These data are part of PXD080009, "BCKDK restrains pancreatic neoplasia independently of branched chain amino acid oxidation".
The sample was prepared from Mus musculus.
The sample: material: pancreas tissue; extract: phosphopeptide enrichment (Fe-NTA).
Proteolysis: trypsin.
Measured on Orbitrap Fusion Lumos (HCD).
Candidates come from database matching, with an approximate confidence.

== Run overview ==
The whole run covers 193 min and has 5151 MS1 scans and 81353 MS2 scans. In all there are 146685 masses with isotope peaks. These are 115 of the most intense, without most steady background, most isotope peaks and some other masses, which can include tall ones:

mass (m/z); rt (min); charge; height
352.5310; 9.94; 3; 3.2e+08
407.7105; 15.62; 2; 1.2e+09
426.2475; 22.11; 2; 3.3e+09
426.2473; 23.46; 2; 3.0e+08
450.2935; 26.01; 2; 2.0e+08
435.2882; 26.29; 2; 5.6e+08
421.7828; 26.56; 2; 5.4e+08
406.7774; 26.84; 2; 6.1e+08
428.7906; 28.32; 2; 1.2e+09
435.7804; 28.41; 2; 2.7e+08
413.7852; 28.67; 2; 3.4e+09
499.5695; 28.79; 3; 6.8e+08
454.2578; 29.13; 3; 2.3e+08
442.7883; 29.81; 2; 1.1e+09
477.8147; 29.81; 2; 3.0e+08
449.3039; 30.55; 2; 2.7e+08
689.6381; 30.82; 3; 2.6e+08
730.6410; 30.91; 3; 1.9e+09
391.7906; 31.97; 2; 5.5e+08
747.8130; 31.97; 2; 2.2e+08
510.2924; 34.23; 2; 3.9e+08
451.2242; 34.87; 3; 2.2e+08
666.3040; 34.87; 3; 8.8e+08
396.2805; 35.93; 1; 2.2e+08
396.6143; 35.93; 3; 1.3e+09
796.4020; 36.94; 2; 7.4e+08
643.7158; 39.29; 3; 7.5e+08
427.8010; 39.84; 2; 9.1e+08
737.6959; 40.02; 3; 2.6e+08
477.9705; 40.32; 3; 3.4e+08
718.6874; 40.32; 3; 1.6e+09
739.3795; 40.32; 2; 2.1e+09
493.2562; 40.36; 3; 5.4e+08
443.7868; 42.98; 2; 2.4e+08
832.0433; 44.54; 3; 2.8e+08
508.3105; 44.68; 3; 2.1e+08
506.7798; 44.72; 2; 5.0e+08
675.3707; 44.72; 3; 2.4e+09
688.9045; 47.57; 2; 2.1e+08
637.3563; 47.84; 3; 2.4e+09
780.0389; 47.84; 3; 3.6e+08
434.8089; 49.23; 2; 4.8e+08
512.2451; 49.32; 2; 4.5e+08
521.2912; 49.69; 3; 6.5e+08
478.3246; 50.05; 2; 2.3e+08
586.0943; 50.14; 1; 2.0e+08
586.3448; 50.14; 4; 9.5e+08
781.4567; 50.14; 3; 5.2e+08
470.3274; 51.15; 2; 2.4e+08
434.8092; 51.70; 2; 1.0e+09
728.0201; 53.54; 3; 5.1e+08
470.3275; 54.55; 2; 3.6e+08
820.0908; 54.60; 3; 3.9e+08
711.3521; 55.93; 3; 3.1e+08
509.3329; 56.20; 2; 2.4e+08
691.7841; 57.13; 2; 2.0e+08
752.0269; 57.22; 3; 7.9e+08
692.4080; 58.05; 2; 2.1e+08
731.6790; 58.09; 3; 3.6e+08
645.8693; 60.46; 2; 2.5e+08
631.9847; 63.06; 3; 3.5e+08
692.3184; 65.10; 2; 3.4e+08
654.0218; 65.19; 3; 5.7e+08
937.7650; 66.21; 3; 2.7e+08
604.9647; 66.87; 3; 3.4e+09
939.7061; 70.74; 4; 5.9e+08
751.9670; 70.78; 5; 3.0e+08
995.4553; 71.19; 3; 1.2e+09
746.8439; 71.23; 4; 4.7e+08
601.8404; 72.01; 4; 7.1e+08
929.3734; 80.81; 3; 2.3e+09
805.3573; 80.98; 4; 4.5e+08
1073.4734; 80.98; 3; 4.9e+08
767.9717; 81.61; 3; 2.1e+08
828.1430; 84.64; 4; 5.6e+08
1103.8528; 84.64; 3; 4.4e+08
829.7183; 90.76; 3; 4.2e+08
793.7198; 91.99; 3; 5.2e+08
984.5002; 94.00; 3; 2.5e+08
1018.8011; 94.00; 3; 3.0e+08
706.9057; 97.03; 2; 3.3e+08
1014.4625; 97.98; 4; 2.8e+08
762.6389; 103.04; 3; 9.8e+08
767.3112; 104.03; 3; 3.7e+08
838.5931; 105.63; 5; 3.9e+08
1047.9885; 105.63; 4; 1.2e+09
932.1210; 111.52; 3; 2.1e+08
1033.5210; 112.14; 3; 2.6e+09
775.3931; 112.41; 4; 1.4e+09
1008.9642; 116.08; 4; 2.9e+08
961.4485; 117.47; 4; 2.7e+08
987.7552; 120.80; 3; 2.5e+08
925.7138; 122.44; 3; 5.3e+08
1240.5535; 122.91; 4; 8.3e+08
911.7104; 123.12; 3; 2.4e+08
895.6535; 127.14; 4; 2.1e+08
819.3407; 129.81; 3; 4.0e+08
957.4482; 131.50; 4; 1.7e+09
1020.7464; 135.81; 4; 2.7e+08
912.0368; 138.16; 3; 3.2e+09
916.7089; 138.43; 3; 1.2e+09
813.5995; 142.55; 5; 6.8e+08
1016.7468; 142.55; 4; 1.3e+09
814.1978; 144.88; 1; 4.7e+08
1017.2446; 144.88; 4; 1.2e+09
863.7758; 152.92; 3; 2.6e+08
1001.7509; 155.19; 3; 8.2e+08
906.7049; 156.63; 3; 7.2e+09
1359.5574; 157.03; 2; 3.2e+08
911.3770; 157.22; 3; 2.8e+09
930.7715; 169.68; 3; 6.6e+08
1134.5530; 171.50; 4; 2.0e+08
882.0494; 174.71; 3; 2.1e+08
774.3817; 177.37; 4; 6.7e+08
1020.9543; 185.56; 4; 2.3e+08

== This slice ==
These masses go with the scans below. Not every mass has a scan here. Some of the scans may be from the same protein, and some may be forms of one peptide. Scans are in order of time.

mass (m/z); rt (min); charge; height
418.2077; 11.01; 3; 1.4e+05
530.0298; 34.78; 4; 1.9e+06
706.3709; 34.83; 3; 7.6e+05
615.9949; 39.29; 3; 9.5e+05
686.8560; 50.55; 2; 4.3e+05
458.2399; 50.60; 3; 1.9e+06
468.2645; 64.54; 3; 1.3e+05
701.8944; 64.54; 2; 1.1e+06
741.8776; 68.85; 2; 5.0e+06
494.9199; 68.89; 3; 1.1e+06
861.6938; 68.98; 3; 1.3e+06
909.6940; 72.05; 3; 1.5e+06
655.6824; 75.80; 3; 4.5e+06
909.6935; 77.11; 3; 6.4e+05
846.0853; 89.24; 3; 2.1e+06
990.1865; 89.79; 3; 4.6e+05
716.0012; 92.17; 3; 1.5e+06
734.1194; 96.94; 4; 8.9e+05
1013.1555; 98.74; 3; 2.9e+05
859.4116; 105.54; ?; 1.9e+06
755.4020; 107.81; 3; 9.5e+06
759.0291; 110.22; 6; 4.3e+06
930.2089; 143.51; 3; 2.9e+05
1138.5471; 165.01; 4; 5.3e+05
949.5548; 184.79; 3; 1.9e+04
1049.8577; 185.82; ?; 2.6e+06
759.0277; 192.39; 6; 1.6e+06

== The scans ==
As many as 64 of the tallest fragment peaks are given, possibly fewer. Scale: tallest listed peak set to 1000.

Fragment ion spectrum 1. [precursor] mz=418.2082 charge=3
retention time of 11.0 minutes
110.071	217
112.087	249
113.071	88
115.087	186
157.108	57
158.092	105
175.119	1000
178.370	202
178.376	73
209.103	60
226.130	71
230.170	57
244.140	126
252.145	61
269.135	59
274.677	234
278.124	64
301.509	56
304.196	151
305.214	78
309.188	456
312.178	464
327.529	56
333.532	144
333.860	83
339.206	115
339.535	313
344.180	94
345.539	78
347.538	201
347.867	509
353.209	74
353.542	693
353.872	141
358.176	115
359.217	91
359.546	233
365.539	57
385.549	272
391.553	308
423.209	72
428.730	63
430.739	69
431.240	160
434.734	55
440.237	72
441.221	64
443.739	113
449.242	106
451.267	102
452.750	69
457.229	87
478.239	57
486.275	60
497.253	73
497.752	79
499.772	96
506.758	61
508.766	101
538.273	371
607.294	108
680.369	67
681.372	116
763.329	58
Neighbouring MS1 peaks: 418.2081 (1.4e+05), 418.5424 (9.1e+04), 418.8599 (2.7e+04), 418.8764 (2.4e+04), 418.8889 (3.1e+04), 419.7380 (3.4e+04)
Peptide call: [TMTpro]-SRS[Phospho]PEHR
ID confidence: 0.99
Protein: E3 ubiquitin-protein ligase RLIM (Rlim, Q9WTV7)
Assignments:
175.119	y1
312.178	y2
441.221	y3
538.273	y4
274.677	b2++
358.176	b3++
157.108	y1-H2O
158.092	y1-NH3
423.209	y3-H2O
607.294	y5-H3PO4
309.188	b3-H3PO4++
385.549	parent-H3PO4+++
110.071	H immonium
112.087	R-NH3 immonium
305.214	whole tag

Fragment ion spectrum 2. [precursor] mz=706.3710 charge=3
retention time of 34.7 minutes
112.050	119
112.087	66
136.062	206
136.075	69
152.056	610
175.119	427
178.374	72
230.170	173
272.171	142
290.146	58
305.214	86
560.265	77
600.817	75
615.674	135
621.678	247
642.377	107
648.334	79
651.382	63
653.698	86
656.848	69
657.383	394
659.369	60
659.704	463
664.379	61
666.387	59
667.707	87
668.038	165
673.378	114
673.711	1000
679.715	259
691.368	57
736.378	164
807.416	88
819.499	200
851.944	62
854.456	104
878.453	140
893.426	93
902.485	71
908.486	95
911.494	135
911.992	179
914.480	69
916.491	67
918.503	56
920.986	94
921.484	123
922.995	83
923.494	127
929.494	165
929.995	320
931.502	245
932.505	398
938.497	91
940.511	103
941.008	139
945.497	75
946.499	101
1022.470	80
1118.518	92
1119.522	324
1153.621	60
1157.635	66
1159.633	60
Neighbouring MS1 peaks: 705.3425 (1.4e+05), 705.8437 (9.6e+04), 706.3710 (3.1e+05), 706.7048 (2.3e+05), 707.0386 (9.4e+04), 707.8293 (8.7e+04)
Peptide call: [TMTpro]-SGSAEAAPRS[Phospho]PK[TMTpro]DR
ID confidence: 0.90
Protein: Rab effector MyRIP (Myrip, Q8K3I4)
Assignments:
175.119	y1
290.146	y2
819.499	y4
691.368	y9++
736.378	b5
807.416	b6
878.453	b7
914.480	b12++
642.377	y9-H3PO4++
600.817	b10-H3PO4++
673.711	parent-H3PO4+++
112.087	R-NH3 immonium
305.214	whole tag

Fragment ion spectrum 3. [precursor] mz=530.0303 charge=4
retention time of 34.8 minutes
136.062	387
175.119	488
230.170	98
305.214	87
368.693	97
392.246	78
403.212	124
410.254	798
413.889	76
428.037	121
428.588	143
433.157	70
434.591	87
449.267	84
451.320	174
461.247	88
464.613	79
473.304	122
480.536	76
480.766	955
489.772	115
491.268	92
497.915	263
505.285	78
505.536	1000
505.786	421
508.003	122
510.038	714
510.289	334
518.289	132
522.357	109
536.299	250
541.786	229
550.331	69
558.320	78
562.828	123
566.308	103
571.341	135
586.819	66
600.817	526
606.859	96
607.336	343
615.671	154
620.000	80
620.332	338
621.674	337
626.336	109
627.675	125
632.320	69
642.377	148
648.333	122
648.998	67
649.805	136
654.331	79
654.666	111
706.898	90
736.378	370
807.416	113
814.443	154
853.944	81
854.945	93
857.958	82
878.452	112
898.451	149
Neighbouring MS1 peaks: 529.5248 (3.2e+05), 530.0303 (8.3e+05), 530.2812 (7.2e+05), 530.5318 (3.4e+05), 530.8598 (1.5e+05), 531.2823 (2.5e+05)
The same neutral mass as scan 2, at another charge and at about the same time. Recurring here: that scan's b5, b6, b7 and y1.
Peptide call: [TMTpro]-SGSAEAAPRS[Phospho]PK[TMTpro]DR
ID confidence: 0.99
Protein: Rab effector MyRIP (Myrip, Q8K3I4)
Assignments:
175.119	y1
410.254	y4++
620.332	y7++
413.889	y7+++
461.247	y9+++
392.246	b1
449.267	b2
536.299	b3
607.336	b4
736.378	b5
807.416	b6
878.452	b7
566.308	b9++
649.805	b10++
648.333	b13+++
571.341	y7-H3PO4++
606.859	y8-H3PO4++
642.377	y9-H3PO4++
706.898	y10-H3PO4++
814.443	y13-H3PO4++
518.289	b3-H2O
600.817	b10-H3PO4++
505.536	parent-H3PO4++++
305.214	whole tag
505.786	parent-H3PO4++++ isotope

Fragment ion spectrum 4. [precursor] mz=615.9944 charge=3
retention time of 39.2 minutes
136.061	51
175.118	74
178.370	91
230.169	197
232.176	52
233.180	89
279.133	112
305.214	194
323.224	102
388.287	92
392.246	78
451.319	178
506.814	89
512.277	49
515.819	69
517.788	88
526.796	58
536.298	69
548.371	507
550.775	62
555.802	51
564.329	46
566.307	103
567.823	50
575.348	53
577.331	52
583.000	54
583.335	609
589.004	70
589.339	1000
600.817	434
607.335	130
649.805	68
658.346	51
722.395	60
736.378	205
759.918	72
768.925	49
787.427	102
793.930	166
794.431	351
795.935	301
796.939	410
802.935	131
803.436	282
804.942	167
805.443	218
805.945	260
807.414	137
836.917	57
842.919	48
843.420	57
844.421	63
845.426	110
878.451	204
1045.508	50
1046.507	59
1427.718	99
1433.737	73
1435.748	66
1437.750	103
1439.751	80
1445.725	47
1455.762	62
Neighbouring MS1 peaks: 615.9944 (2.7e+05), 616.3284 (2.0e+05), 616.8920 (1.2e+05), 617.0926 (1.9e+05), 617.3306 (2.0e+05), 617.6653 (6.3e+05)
Against scan 2, this peptide measures about 271.13 Da lighter. The peaks in common include scan 2's b5, b6 and b7. Shifted by that mass, divided by the ion's charge: scan 2's y4 to 548.371 (y2 here), y9++ to 555.802 (y7++ here).
Peptide call: [TMTpro]-SGSAEAAPRS[Phospho]PK[TMTpro]
ID confidence: 0.99
Protein: Rab effector MyRIP (Myrip, Q8K3I4)
Assignments:
451.319	y1
548.371	y2
555.802	y7++
392.246	b1
536.298	b3
607.335	b4
736.378	b5
807.414	b6
878.451	b7
566.307	b9++
649.805	b10++
506.814	y7-H3PO4++
600.817	b10-H3PO4++
583.335	parent-H3PO4+++
305.214	whole tag

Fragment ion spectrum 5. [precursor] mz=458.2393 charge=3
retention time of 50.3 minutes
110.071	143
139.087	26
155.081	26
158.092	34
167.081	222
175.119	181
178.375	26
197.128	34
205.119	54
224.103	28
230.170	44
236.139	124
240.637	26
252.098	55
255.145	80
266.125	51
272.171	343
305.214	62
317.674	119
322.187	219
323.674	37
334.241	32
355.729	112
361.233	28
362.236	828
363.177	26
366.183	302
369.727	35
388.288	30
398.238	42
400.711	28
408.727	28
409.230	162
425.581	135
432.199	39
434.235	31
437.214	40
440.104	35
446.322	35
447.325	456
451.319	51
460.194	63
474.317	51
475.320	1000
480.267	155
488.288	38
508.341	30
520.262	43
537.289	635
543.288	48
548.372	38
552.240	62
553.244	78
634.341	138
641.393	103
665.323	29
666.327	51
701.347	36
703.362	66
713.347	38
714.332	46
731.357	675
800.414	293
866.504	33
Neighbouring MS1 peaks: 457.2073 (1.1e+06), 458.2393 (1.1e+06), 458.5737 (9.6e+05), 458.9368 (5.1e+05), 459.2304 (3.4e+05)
Peptide call: [TMTpro]-GLPS[Phospho]PGAHPR
ID confidence: 0.99
Protein: Rab effector MyRIP (Myrip, Q8K3I4)
Assignments:
175.119	y1
272.171	y2
409.230	y3
205.119	y3++
480.267	y4
240.637	y4++
537.289	y5
634.341	y6
317.674	y6++
362.236	b1
475.320	b2
158.092	y1-NH3
255.145	y2-NH3
520.262	y5-NH3
703.362	y7-H3PO4
800.414	y8-H3PO4
400.711	y8-H3PO4++
641.393	b4-H3PO4
866.504	b7-H3PO4
334.241	a1
447.325	a2
425.581	parent-H3PO4+++
155.081	internal PG
266.125	internal GAH
363.177	internal PGAH
110.071	H immonium
305.214	whole tag

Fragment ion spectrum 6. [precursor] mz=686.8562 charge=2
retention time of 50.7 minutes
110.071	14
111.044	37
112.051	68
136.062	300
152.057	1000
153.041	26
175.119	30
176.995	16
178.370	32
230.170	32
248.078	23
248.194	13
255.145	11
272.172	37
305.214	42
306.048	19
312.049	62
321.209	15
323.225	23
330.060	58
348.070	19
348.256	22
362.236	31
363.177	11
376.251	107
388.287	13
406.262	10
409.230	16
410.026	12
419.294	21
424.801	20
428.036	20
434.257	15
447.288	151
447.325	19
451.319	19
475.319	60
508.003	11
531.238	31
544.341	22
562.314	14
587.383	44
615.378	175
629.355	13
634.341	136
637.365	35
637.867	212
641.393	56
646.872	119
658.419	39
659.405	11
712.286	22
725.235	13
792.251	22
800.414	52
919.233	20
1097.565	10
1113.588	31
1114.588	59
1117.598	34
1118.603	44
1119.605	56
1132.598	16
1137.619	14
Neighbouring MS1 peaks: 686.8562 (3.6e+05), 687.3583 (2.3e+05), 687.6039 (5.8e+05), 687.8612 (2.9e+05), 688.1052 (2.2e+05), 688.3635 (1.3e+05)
Same neutral mass as scan 5, at another charge and at about the same time. Recurring here: scan 5's b1, b2, y1, y2, y3 and y6.
Peptide call: [TMTpro]-GLPS[Phospho]PGAHPR
ID confidence: 0.99
Protein: Rab effector MyRIP (Myrip, Q8K3I4)
Assignments:
175.119	y1
272.172	y2
409.230	y3
634.341	y6
362.236	b1
475.319	b2
255.145	y2-NH3
800.414	y8-H3PO4
641.393	b4-H3PO4
447.325	a2
637.867	parent-H3PO4++
110.071	H immonium
305.214	whole tag

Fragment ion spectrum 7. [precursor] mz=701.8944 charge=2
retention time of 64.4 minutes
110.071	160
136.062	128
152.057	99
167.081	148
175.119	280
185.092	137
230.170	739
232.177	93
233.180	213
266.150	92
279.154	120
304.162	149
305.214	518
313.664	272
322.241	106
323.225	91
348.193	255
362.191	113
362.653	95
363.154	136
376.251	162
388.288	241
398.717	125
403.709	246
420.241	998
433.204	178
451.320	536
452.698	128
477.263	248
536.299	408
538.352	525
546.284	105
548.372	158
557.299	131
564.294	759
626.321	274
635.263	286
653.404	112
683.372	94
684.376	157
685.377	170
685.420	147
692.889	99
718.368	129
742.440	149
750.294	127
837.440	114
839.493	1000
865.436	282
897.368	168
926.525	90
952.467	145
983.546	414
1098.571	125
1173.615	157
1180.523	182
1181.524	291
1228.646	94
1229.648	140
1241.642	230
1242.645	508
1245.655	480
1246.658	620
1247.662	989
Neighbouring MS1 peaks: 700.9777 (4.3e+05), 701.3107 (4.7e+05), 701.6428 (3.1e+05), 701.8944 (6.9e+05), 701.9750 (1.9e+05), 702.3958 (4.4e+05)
Peptide call: [TMTpro]-DGSPGFSK[TMTpro]
ID confidence: 0.99
Protein: Glycine N-methyltransferase (Gnmt, Q9QXF8)
Assignments:
451.320	y1
538.352	y2
685.420	y3
742.440	y4
839.493	y5
926.525	y6
983.546	y7
420.241	b1
477.263	b2
564.294	b3
718.368	b5
865.436	b6
952.467	b7
546.284	b3-H2O
536.299	a3
837.440	a6
692.889	parent-H2O++
305.214	whole tag

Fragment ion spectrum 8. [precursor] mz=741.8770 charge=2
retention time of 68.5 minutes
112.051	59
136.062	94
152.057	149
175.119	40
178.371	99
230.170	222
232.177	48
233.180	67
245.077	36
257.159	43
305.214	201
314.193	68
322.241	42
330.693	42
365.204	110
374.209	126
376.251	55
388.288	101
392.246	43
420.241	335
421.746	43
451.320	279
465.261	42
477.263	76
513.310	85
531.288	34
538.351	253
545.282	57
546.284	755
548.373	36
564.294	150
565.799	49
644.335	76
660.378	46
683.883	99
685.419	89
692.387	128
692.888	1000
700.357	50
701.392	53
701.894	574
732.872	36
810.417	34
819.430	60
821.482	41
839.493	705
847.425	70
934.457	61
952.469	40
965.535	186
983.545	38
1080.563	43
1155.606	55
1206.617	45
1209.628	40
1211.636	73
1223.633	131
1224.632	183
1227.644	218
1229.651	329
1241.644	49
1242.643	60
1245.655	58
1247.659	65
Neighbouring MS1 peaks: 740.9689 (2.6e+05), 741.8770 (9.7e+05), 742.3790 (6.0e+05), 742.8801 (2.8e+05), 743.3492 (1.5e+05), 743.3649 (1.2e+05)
Against scan 7, this peptide measures about 79.97 Da heavier. The peaks in common include scan 7's b1, b2, y1, y2, y3 and y5.
Peptide call: [TMTpro]-DGS[Phospho]PGFSK[TMTpro]
ID confidence: 0.99
Protein: Glycine N-methyltransferase (Gnmt, Q9QXF8)
Assignments:
451.320	y1
538.351	y2
685.419	y3
839.493	y5
420.241	b1
477.263	b2
821.482	y5-H2O
965.535	y7-H3PO4
546.284	b3-H3PO4
700.357	b5-H3PO4
847.425	b6-H3PO4
934.457	b7-H3PO4
392.246	a1
692.888	parent-H3PO4++
732.872	parent-H2O++
305.214	whole tag

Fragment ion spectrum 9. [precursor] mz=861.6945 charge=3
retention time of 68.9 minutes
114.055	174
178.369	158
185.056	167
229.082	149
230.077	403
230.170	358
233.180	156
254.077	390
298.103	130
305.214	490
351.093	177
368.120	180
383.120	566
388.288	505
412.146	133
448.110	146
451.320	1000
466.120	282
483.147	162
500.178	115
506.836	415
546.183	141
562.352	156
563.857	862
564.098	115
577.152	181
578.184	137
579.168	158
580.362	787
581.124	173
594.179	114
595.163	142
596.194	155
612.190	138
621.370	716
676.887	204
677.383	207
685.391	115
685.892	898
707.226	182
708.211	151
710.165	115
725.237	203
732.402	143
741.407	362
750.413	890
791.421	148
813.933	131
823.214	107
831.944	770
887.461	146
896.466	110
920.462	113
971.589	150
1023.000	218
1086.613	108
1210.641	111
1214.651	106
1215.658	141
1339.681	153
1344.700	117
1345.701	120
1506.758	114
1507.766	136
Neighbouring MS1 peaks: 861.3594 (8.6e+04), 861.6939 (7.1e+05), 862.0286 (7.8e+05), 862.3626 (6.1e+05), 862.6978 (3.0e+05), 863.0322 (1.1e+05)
Peptide call: [Acetyl]-ADNS[Phospho]S[Phospho]DEYEEDNK[TMTpro]EK[TMTpro]
ID confidence: 0.99
Protein: Intraflagellar transport protein 46 homolog (Ift46, Q9DB07)
Assignments:
451.320	y1
580.362	y2
506.836	y3++
563.857	y4++
621.370	y5++
685.892	y6++
750.413	y7++
831.944	y8++
896.466	y9++
114.055	b1
229.082	b2
562.352	y2-H2O
676.887	y6-H2O++
677.383	y6-NH3++
741.407	y7-H2O++
887.461	y9-H2O++
412.146	b4-H3PO4
823.214	b7-H3PO4
230.077	internal DN
791.421	internal EDNK[TMTpro]
305.214	whole tag

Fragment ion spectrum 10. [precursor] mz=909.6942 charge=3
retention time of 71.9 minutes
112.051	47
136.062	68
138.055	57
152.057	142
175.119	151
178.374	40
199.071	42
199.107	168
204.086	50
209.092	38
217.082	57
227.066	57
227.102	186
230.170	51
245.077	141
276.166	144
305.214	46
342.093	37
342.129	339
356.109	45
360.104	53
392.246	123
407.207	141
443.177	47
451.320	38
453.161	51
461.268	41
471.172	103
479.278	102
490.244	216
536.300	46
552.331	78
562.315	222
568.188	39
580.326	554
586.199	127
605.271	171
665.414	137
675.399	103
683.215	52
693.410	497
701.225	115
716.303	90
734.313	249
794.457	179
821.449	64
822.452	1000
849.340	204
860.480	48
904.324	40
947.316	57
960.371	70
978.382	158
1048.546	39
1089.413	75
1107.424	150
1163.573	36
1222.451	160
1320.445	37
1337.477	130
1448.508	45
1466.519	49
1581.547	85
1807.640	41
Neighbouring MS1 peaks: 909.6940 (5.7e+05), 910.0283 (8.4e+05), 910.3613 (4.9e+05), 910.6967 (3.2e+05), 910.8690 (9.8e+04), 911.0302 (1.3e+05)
Peptide call: [TMTpro]-SSTLEPEDEDDEEDEDT[Phospho]MTR
ID confidence: 0.99
Protein: Protein eva-1 homolog B (Eva1b, Q8K2Y3)
Assignments:
175.119	y1
276.166	y2
407.207	y3
947.316	y7
392.246	b1
479.278	b2
580.326	b3
693.410	b4
822.452	b5
1048.546	b7
1163.573	b8
490.244	y4-H3PO4
605.271	y5-H3PO4
734.313	y6-H3PO4
849.340	y7-H3PO4
978.382	y8-H3PO4
1107.424	y9-H3PO4
1222.451	y10-H3PO4
1337.477	y11-H3PO4
1466.519	y12-H3PO4
1581.547	y13-H3PO4
1807.640	y15-H3PO4
904.324	y15-H3PO4++
461.268	b2-H2O
562.315	b3-H2O
675.399	b4-H2O
552.331	a3
665.414	a4
794.457	a5
199.107	internal EP-CO
209.092	internal EP-H2O
217.082	internal ED-CO
227.066	internal ED-H2O
227.102	internal EP
245.077	internal ED
342.093	internal DED-H2O
342.129	internal PED
360.104	internal DED
471.172	internal EPED
586.199	internal PEDED
701.225	internal PEDEDD
305.214	whole tag

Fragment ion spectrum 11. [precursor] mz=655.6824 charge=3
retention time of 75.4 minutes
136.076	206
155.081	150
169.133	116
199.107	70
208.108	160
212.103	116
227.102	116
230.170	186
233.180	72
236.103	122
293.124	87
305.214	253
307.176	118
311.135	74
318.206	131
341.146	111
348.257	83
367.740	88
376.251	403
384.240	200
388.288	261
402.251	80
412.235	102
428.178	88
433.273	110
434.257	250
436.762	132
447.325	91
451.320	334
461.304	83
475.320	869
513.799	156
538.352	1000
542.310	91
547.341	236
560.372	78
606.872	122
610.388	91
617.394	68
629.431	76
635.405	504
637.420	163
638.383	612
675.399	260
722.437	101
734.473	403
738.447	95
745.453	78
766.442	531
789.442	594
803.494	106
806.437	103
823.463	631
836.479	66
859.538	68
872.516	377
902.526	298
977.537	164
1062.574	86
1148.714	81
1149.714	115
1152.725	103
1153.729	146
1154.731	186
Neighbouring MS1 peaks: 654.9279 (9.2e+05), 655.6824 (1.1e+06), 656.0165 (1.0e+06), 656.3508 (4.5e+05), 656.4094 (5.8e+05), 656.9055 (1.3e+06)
Peptide call: [TMTpro]-AVYQGPGSS[Phospho]PVK[TMTpro]S
ID confidence: 0.95
Protein: Catechol O-methyltransferase (Comt, O88587)
Assignments:
538.352	y2
637.420	y3
734.473	y4
367.740	y4++
376.251	b1
475.320	b2
638.383	b3
766.442	b4
823.463	b5
977.537	b7
803.494	y5-H3PO4
402.251	y5-H3PO4++
806.437	b5-NH3
348.257	a1
447.325	a2
610.388	a3
738.447	a4
155.081	internal GP
212.103	internal GPG
629.431	internal PVK[TMTpro]
136.076	Y immonium
305.214	whole tag

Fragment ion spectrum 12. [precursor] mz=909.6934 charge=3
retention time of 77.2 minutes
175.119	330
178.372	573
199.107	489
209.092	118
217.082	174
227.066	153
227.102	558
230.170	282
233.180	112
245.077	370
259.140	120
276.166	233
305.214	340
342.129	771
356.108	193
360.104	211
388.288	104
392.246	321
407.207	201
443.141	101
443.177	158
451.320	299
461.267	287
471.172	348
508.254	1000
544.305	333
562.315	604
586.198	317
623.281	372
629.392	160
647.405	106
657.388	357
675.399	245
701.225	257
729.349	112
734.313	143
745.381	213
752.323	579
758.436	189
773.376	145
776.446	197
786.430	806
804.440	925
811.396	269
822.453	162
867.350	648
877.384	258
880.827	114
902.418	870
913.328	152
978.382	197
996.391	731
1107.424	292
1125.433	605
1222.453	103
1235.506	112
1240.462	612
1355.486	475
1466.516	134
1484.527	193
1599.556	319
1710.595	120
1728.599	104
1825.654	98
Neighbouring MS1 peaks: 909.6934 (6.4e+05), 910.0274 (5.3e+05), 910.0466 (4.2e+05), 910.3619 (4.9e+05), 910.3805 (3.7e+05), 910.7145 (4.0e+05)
Same precursor as scan 10, but 5 min later. A modification may sit on another residue here, which would move the fragments between the two sites. The peaks in common include scan 10's b1, y1, y2 and y3.
Peptide call: [TMTpro]-SS[Phospho]TLEPEDEDDEEDEDTMTR
ID confidence: 0.80
Alternatives: [TMTpro]-SST[Phospho]LEPEDEDDEEDEDTMTR (confidence 0.15)
Protein: Protein eva-1 homolog B (Eva1b, Q8K2Y3)
Assignments, taking the likeliest candidate:
175.119	y1
276.166	y2
407.207	y3
508.254	y4
623.281	y5
752.323	y6
867.350	y7
996.391	y8
1125.433	y9
1240.462	y10
1355.486	y11
1484.527	y12
1599.556	y13
1728.599	y14
1825.654	y15
913.328	y15++
392.246	b1
773.376	b4
902.418	b5
259.140	y2-NH3
734.313	y6-H2O
978.382	y8-H2O
1107.424	y9-H2O
1222.453	y10-H2O
1466.516	y12-H2O
1710.595	y14-H2O
461.267	b2-H3PO4
562.315	b3-H3PO4
675.399	b4-H3PO4
804.440	b5-H3PO4
745.381	a4
199.107	internal EP-CO
209.092	internal EP-H2O
217.082	internal DT
227.066	internal ED-H2O
227.102	internal EP
245.077	internal ED
342.129	internal PED
360.104	internal DED
471.172	internal EPED
586.198	internal PEDED
701.225	internal PEDEDD
305.214	whole tag

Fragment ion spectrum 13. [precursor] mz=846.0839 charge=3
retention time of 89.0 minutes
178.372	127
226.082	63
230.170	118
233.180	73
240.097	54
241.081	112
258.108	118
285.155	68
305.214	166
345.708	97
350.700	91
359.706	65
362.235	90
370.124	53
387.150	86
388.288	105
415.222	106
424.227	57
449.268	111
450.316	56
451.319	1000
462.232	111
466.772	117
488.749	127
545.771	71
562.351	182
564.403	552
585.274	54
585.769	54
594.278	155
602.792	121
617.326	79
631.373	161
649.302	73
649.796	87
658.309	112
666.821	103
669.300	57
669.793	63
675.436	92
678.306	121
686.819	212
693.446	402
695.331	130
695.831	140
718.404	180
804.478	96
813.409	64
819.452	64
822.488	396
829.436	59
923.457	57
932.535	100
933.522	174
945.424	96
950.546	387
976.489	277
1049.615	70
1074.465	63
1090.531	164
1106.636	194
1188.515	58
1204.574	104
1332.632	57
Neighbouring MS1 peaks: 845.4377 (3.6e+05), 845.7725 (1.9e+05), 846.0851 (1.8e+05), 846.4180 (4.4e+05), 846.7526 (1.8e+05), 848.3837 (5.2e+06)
Peptide call: [TMTpro]-GSLS[Phospho]SEENNQGVQEELK[TMTpro]
ID confidence: 0.75
Alternatives: [TMTpro]-GSLSS[Phospho]EENNQGVQEELK[TMTpro] (confidence 0.20)
Protein: Rab effector MyRIP (Myrip, Q8K3I4)
Assignments, taking the likeliest candidate:
451.319	y1
564.403	y2
693.446	y3
822.488	y4
950.546	y5
1049.615	y6
1106.636	y7
362.235	b1
449.268	b2
562.351	b3
945.424	b6
1074.465	b7
1188.515	b8
675.436	y3-H2O
804.478	y4-H2O
932.535	y5-H2O
933.522	y5-NH3
466.772	y5-H2O++
631.373	b4-H3PO4
718.404	b5-H3PO4
976.489	b7-H3PO4
1090.531	b8-H3PO4
1204.574	b9-H3PO4
1332.632	b10-H3PO4
240.097	internal QE-H2O
258.108	internal QE
285.155	internal QGV
387.150	internal QEE
305.214	whole tag

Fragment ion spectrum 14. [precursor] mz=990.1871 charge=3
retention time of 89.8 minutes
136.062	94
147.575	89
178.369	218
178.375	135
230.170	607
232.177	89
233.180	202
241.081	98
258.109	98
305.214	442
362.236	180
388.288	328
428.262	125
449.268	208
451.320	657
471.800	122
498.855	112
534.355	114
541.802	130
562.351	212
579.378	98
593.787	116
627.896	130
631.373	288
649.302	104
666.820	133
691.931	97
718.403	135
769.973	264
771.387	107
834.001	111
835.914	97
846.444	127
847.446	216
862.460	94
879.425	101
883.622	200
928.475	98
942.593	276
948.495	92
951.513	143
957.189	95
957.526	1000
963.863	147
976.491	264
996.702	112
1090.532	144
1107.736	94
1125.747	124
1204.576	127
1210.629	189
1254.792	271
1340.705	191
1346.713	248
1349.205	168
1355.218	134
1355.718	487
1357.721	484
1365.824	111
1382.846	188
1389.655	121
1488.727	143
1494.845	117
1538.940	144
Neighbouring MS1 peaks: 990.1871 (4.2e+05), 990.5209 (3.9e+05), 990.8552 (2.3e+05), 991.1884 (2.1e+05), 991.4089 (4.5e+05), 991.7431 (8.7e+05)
Peptide call: [TMTpro]-GSLS[Phospho]SEENNQGVQEELK[TMTpro]K[TMTpro]
ID confidence: 0.55
Alternatives: [TMTpro]-GSLSS[Phospho]EENNQGVQEELK[TMTpro]K[TMTpro] (confidence 0.40)
Protein: Rab effector MyRIP (Myrip, Q8K3I4)
Assignments, taking the likeliest candidate:
451.320	y1
883.622	y2
996.702	y3
498.855	y3++
1125.747	y4
1254.792	y5
627.896	y5++
1382.846	y6
691.931	y6++
1538.940	y8
769.973	y8++
834.001	y9++
362.236	b1
449.268	b2
562.351	b3
1107.736	y4-H2O
1365.824	y6-NH3
631.373	b4-H3PO4
718.403	b5-H3PO4
847.446	b6-H3PO4
976.491	b7-H3PO4
1090.532	b8-H3PO4
1204.576	b9-H3PO4
1389.655	b11-H3PO4
1488.727	b12-H3PO4
1210.629	b17-H3PO4++
534.355	a3
957.526	parent-H3PO4+++
258.109	internal QE
305.214	whole tag

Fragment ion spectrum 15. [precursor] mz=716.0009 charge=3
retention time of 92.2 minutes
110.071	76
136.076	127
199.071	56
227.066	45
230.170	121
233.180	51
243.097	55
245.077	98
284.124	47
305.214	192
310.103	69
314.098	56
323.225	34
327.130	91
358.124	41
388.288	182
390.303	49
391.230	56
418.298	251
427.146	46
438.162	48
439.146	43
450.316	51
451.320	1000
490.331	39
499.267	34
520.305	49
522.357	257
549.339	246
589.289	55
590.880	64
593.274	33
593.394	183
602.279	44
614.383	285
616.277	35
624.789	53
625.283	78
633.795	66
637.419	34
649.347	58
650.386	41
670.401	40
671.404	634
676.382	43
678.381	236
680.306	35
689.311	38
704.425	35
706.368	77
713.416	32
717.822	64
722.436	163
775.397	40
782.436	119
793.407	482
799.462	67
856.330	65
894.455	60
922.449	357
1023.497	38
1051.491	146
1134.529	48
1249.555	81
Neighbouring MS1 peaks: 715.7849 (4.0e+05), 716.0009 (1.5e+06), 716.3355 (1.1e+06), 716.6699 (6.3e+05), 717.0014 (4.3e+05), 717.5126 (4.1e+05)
Peptide call: [TMTpro]-LMEDEET[Phospho]DQGYK[TMTpro]
ID confidence: 0.99
Protein: Coilin (Coil, Q5SU73)
Assignments:
451.320	y1
614.383	y2
671.404	y3
799.462	y4
418.298	b1
549.339	b2
678.381	b3
793.407	b4
922.449	b5
1051.491	b6
782.436	y4-NH3
499.267	y6-H3PO4++
775.397	b4-H2O
1134.529	b7-H3PO4
1249.555	b8-H3PO4
390.303	a1
650.386	a3
894.455	a5
1023.497	a6
227.066	internal ED-H2O
245.077	internal ED
136.076	Y immonium
305.214	whole tag

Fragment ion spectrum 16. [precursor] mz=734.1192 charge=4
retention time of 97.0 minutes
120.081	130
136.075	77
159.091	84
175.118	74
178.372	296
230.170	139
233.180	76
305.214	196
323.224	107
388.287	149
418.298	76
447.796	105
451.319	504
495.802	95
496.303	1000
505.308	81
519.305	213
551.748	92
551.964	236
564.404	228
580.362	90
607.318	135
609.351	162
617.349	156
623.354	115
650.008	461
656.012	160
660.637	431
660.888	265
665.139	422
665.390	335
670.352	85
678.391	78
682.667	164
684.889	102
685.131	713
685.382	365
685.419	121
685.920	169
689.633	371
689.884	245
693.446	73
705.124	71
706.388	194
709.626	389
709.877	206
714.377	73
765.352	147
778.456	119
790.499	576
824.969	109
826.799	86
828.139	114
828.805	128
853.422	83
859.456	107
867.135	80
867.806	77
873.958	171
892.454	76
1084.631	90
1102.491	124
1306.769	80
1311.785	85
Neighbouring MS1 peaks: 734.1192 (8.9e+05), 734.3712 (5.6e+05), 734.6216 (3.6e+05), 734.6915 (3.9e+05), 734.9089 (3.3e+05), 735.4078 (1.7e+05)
Peptide call: not identified

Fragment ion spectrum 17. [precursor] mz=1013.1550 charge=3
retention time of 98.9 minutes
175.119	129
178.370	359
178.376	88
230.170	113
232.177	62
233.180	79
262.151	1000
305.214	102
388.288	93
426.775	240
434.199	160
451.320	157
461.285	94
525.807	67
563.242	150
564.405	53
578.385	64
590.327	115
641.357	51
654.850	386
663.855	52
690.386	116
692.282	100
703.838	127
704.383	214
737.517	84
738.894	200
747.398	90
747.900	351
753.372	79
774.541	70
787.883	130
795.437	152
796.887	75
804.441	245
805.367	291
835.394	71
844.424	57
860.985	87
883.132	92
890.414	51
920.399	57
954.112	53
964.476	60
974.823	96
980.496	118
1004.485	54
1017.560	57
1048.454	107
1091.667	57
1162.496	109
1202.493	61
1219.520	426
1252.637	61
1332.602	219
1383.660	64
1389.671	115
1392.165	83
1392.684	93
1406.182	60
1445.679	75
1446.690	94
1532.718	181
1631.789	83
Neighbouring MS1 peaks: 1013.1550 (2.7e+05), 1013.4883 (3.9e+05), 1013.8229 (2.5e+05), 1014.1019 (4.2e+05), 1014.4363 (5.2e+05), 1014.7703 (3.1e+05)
Peptide call: [TMTpro]-K[TMTpro]DSEEEVS[Phospho]LLGNQDIEEGN[Deamidated]SR
ID confidence: 0.75
Protein: V-type proton ATPase 116 kDa subunit a 2 (Atp6v0a2, P15920), if the peptide is right
Assignments:
175.119	y1
262.151	y2
434.199	y4
563.242	y5
692.282	y6
805.367	y7
920.399	y8
1048.454	y9
1162.496	y10
1219.520	y11
1332.602	y12
1445.679	y13
737.517	b1
426.775	b2++
663.855	b6++
796.887	b8++
1202.493	y11-NH3
461.285	b3-H2O++
525.807	b4-H2O++
590.327	b5-H2O++
654.850	b6-H2O++
704.383	b7-H2O++
747.900	b8-H3PO4++
787.883	b8-H2O++
804.441	b9-H3PO4++
844.424	b9-H2O++
860.985	b10-H3PO4++
980.496	parent-H3PO4+++
305.214	whole tag
1446.690	y13 isotope

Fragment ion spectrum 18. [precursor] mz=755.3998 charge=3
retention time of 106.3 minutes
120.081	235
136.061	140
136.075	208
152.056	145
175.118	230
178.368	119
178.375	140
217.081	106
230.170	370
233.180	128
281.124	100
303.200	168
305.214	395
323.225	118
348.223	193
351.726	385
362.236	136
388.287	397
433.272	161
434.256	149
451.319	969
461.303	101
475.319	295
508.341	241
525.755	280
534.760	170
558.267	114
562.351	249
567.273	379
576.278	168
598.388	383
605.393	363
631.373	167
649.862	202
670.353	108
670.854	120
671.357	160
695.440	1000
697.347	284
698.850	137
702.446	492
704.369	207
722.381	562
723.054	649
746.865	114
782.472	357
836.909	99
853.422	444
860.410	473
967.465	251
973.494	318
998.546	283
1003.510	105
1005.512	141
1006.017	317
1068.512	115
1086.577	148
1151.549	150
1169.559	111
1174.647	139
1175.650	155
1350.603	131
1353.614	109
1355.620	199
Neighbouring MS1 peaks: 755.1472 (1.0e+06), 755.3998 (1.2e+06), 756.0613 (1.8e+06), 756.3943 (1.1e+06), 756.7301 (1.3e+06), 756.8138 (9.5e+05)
Peptide call: [TMTpro]-NYDYILSTGC[Carbamidomethyl]APPGK[TMTpro]
ID confidence: 0.99
Protein: Glycine N-methyltransferase (Gnmt, Q9QXF8)
Assignments:
451.319	y1
508.341	y2
605.393	y3
303.200	y3++
702.446	y4
351.726	y4++
697.347	b3
860.410	b4
973.494	b5
1086.577	b6
136.075	Y immonium
305.214	whole tag

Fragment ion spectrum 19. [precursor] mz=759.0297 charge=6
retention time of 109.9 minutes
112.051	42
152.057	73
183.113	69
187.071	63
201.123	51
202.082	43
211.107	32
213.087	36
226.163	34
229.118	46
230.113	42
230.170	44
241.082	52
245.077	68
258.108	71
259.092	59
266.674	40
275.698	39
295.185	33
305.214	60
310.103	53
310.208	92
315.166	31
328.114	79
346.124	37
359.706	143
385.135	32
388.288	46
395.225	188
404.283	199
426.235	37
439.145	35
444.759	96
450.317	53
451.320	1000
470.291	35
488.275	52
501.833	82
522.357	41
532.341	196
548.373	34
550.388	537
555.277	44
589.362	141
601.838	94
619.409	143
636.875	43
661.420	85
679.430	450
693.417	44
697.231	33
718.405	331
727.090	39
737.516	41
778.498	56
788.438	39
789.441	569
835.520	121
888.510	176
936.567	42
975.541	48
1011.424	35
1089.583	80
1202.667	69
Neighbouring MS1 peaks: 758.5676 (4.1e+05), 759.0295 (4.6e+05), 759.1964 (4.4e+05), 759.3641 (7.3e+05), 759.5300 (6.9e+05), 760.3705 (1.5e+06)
Peptide call: [TMTpro]-VQGEAVSNIQENTQT[Phospho]PTVQEESEEEEVDETGVEVK[TMTpro]
ID confidence: 0.45
Alternatives: [TMTpro]-VQGEAVSNIQENTQTPTVQEES[Phospho]EEEEVDETGVEVK[TMTpro] (confidence 0.20); [TMTpro]-VQGEAVSNIQENT[Phospho]QTPTVQEESEEEEVDETGVEVK[TMTpro] (confidence 0.10); [TMTpro]-VQGEAVSNIQENTQTPT[Phospho]VQEESEEEEVDETGVEVK[TMTpro] (confidence 0.10)
Protein: Nascent polypeptide-associated complex subunit alpha (Naca, Q60817)
Assignments, taking the likeliest candidate:
451.320	y1
226.163	y1++
550.388	y2
275.698	y2++
679.430	y3
778.498	y4
835.520	y5
936.567	y6
404.283	b1
532.341	b2
589.362	b3
718.405	b4
789.441	b5
888.510	b6
975.541	b7
1089.583	b8
1202.667	b9
661.420	y3-H2O
183.113	internal TV-H2O
187.071	internal GE
201.123	internal TV
202.082	internal SN
211.107	internal EV-H2O
229.118	internal EV
230.113	internal TQ
241.082	internal EE-H2O
245.077	internal DE
258.108	internal QE
259.092	internal EE
315.166	internal SNI
328.114	internal EES-H2O
346.124	internal EES
426.235	internal PTVQ
555.277	internal PTVQE
305.214	whole tag

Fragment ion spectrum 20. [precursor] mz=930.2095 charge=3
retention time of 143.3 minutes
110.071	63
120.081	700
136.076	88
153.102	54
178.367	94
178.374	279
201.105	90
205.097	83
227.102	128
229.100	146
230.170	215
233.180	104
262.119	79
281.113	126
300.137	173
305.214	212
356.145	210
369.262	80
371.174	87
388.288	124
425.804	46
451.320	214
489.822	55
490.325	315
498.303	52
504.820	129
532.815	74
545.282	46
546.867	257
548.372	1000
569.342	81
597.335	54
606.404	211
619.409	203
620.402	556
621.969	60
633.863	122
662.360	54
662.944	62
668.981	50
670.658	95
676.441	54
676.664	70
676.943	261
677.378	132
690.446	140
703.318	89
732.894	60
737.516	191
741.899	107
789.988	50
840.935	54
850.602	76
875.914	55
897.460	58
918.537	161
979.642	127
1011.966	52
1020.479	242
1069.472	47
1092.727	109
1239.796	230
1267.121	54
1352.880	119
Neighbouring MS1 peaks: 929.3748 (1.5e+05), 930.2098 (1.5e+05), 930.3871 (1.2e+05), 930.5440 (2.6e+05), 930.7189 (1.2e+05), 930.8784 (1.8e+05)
Peptide call: [TMTpro]-K[TMTpro]LELFLPEEYPMAAPK[TMTpro]
ID confidence: 0.99
Protein: Ubiquitin-conjugating enzyme E2 N (Ube2n, P61089)
Assignments:
451.320	y1
548.372	y2
619.409	y3
690.446	y4
918.537	y6
737.516	b1
369.262	b1++
850.602	b2
425.804	b2++
979.642	b3
490.325	b3++
1092.727	b4
546.867	b4++
1239.796	b5
620.402	b5++
1352.880	b6
676.943	b6++
789.988	b8++
201.105	internal PM-CO
227.102	internal PE
229.100	internal PM
300.137	internal PMA
356.145	internal PEE
371.174	internal PMAA
120.081	F immonium
136.076	Y immonium
305.214	whole tag

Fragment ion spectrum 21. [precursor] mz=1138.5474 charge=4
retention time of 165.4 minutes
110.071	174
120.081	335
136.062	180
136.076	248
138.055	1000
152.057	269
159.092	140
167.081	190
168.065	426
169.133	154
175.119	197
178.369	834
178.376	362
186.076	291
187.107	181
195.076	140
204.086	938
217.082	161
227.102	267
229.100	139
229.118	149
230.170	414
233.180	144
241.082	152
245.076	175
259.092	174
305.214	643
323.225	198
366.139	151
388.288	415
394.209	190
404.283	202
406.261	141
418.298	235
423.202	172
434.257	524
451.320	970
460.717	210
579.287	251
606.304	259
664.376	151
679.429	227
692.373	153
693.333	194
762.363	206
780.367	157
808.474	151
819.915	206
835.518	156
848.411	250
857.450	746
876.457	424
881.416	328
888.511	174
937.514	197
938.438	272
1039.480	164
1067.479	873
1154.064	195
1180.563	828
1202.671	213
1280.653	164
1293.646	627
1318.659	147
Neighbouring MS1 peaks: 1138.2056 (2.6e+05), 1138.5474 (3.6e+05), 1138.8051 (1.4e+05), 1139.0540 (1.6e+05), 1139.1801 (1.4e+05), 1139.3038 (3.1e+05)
Peptide call: [TMTpro]-VQGEAVSNIQENTQT[Phospho]PTVQEESEEEEVDETGVEVK[TMTpro] with an M+2 precursor
ID confidence: 0.20
Alternatives: [TMTpro]-VQGEAVSNIQENTQTPTVQEESEEEEVDET[Phospho]GVEVK[TMTpro] with an M+2 precursor (confidence 0.15); [TMTpro]-VQGEAVSNIQENTQTPTVQEES[Phospho]EEEEVDETGVEVK[TMTpro] with an M+2 precursor (confidence 0.10); [TMTpro]-VQGEAVSNIQENT[Phospho]QTPTVQEESEEEEVDETGVEVK[TMTpro] with an M+2 precursor (confidence 0.05)
Protein: Nascent polypeptide-associated complex subunit alpha (Naca, Q60817), if the peptide is right
Assignments, taking the likeliest candidate:
451.320	y1
679.429	y3
835.518	y5
404.283	b1
888.511	b6
1202.671	b9
305.214	whole tag

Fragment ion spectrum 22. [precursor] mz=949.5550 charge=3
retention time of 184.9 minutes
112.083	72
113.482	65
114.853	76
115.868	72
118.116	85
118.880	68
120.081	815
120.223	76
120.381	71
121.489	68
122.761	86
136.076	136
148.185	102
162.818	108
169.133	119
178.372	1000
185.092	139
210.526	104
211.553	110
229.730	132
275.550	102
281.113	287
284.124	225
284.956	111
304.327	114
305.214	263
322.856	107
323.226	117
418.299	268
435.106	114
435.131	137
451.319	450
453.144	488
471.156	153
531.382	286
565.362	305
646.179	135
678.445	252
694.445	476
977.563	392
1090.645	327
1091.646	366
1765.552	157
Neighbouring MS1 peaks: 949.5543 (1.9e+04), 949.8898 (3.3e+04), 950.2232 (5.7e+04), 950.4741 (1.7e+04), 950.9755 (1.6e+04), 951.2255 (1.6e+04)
Peptide call: [TMTpro]-LLYPADIPVGNDQLLELLNK[TMTpro]
ID confidence: 0.90
Protein: Periostin (Postn, Q62009)
Assignments:
451.319	y1
565.362	y2
678.445	y3
418.299	b1
531.382	b2
694.445	b3
977.563	b6
1090.645	b7
284.124	internal PAD
136.076	Y immonium
305.214	whole tag
1091.646	b7 isotope

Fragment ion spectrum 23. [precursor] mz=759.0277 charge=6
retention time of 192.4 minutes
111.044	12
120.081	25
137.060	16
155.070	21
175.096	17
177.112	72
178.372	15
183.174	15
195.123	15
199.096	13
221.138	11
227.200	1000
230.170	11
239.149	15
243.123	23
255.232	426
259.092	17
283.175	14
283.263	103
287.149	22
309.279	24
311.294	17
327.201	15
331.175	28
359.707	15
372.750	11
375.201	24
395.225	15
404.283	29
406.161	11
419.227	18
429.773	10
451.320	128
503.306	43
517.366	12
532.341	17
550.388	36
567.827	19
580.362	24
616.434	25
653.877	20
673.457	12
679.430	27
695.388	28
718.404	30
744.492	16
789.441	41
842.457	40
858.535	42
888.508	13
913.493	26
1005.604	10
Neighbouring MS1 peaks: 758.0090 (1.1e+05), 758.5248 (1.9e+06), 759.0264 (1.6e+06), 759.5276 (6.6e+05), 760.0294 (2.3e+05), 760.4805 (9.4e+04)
Peptide call: [TMTpro]-VQGEAVSNIQENTQT[Phospho]PTVQEESEEEEVDETGVEVK[TMTpro]
ID confidence: 0.15
Alternatives: [TMTpro]-VQGEAVS[Phospho]NIQENTQTPTVQEESEEEEVDETGVEVK[TMTpro] (confidence 0.15); [TMTpro]-VQGEAVSNIQENTQTPTVQEESEEEEVDET[Phospho]GVEVK[TMTpro] (confidence 0.10); [TMTpro]-VQGEAVSNIQENTQTPTVQEES[Phospho]EEEEVDETGVEVK[TMTpro] (confidence 0.10)
Protein: Nascent polypeptide-associated complex subunit alpha (Naca, Q60817), if the peptide is right
Assignments, taking the likeliest candidate:
451.320	y1
550.388	y2
679.430	y3
404.283	b1
532.341	b2
718.404	b4
789.441	b5
888.508	b6

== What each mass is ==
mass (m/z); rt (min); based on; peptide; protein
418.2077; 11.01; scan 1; [TMTpro]-SRS[Phospho]PEHR; Rlim
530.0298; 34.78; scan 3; [TMTpro]-SGSAEAAPRS[Phospho]PK[TMTpro]DR; Myrip
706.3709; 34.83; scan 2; [TMTpro]-SGSAEAAPRS[Phospho]PK[TMTpro]DR; Myrip
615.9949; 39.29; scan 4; [TMTpro]-SGSAEAAPRS[Phospho]PK[TMTpro]; Myrip
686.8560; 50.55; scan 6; [TMTpro]-GLPS[Phospho]PGAHPR; Myrip
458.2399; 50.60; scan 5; [TMTpro]-GLPS[Phospho]PGAHPR; Myrip
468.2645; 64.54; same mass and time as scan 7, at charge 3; [TMTpro]-DGSPGFSK[TMTpro]; Gnmt
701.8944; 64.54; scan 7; [TMTpro]-DGSPGFSK[TMTpro]; Gnmt
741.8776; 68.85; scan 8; [TMTpro]-DGS[Phospho]PGFSK[TMTpro]; Gnmt
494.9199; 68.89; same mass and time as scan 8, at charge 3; [TMTpro]-DGS[Phospho]PGFSK[TMTpro]; Gnmt
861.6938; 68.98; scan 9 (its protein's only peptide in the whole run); [Acetyl]-ADNS[Phospho]S[Phospho]DEYEEDNK[TMTpro]EK[TMTpro]; Ift46 (rests on one peptide)
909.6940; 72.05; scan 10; [TMTpro]-SSTLEPEDEDDEEDEDT[Phospho]MTR; Eva1b
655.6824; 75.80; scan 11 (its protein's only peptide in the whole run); [TMTpro]-AVYQGPGSS[Phospho]PVK[TMTpro]S; Comt (rests on one peptide)
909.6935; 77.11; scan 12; [TMTpro]-SS[Phospho]TLEPEDEDDEEDEDTMTR (site uncertain); Eva1b
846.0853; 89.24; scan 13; [TMTpro]-GSLS[Phospho]SEENNQGVQEELK[TMTpro] (site uncertain); Myrip
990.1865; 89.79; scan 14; [TMTpro]-GSLS[Phospho]SEENNQGVQEELK[TMTpro]K[TMTpro] (site uncertain); Myrip
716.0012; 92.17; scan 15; [TMTpro]-LMEDEET[Phospho]DQGYK[TMTpro]; Coil
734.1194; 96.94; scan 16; unknown; -
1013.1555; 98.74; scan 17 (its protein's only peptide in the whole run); [TMTpro]-K[TMTpro]DSEEEVS[Phospho]LLGNQDIEEGN[Deamidated]SR (uncertain); Atp6v0a2, if the peptide is right (rests on one peptide)
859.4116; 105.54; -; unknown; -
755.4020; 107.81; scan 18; [TMTpro]-NYDYILSTGC[Carbamidomethyl]APPGK[TMTpro]; Gnmt
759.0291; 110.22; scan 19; [TMTpro]-VQGEAVSNIQENTQT[Phospho]PTVQEESEEEEVDETGVEVK[TMTpro] (site uncertain); Naca
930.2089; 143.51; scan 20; [TMTpro]-K[TMTpro]LELFLPEEYPMAAPK[TMTpro]; Ube2n
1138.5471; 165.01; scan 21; [TMTpro]-VQGEAVSNIQENTQT[Phospho]PTVQEESEEEEVDETGVEVK[TMTpro] with an M+2 precursor (only a guess); Naca, if the peptide is right
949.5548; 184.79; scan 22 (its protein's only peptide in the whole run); [TMTpro]-LLYPADIPVGNDQLLELLNK[TMTpro]; Postn (rests on one peptide)
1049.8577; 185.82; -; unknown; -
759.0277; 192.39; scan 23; [TMTpro]-VQGEAVSNIQENTQT[Phospho]PTVQEESEEEEVDETGVEVK[TMTpro] (only a guess); Naca, if the peptide is right

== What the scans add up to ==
- Scans 2, 3, 4, 5, 6, 13 and 14: 5 peptides of Rab effector MyRIP (Myrip, Q8K3I4). These scans cover residues 308-321, 537-546 and 615-632 of its 856 residues.
- Scans 7, 8 and 18: 2 peptides of Glycine N-methyltransferase (Gnmt, Q9QXF8). These scans cover residues 177-191 and 231-238 of its 293 residues.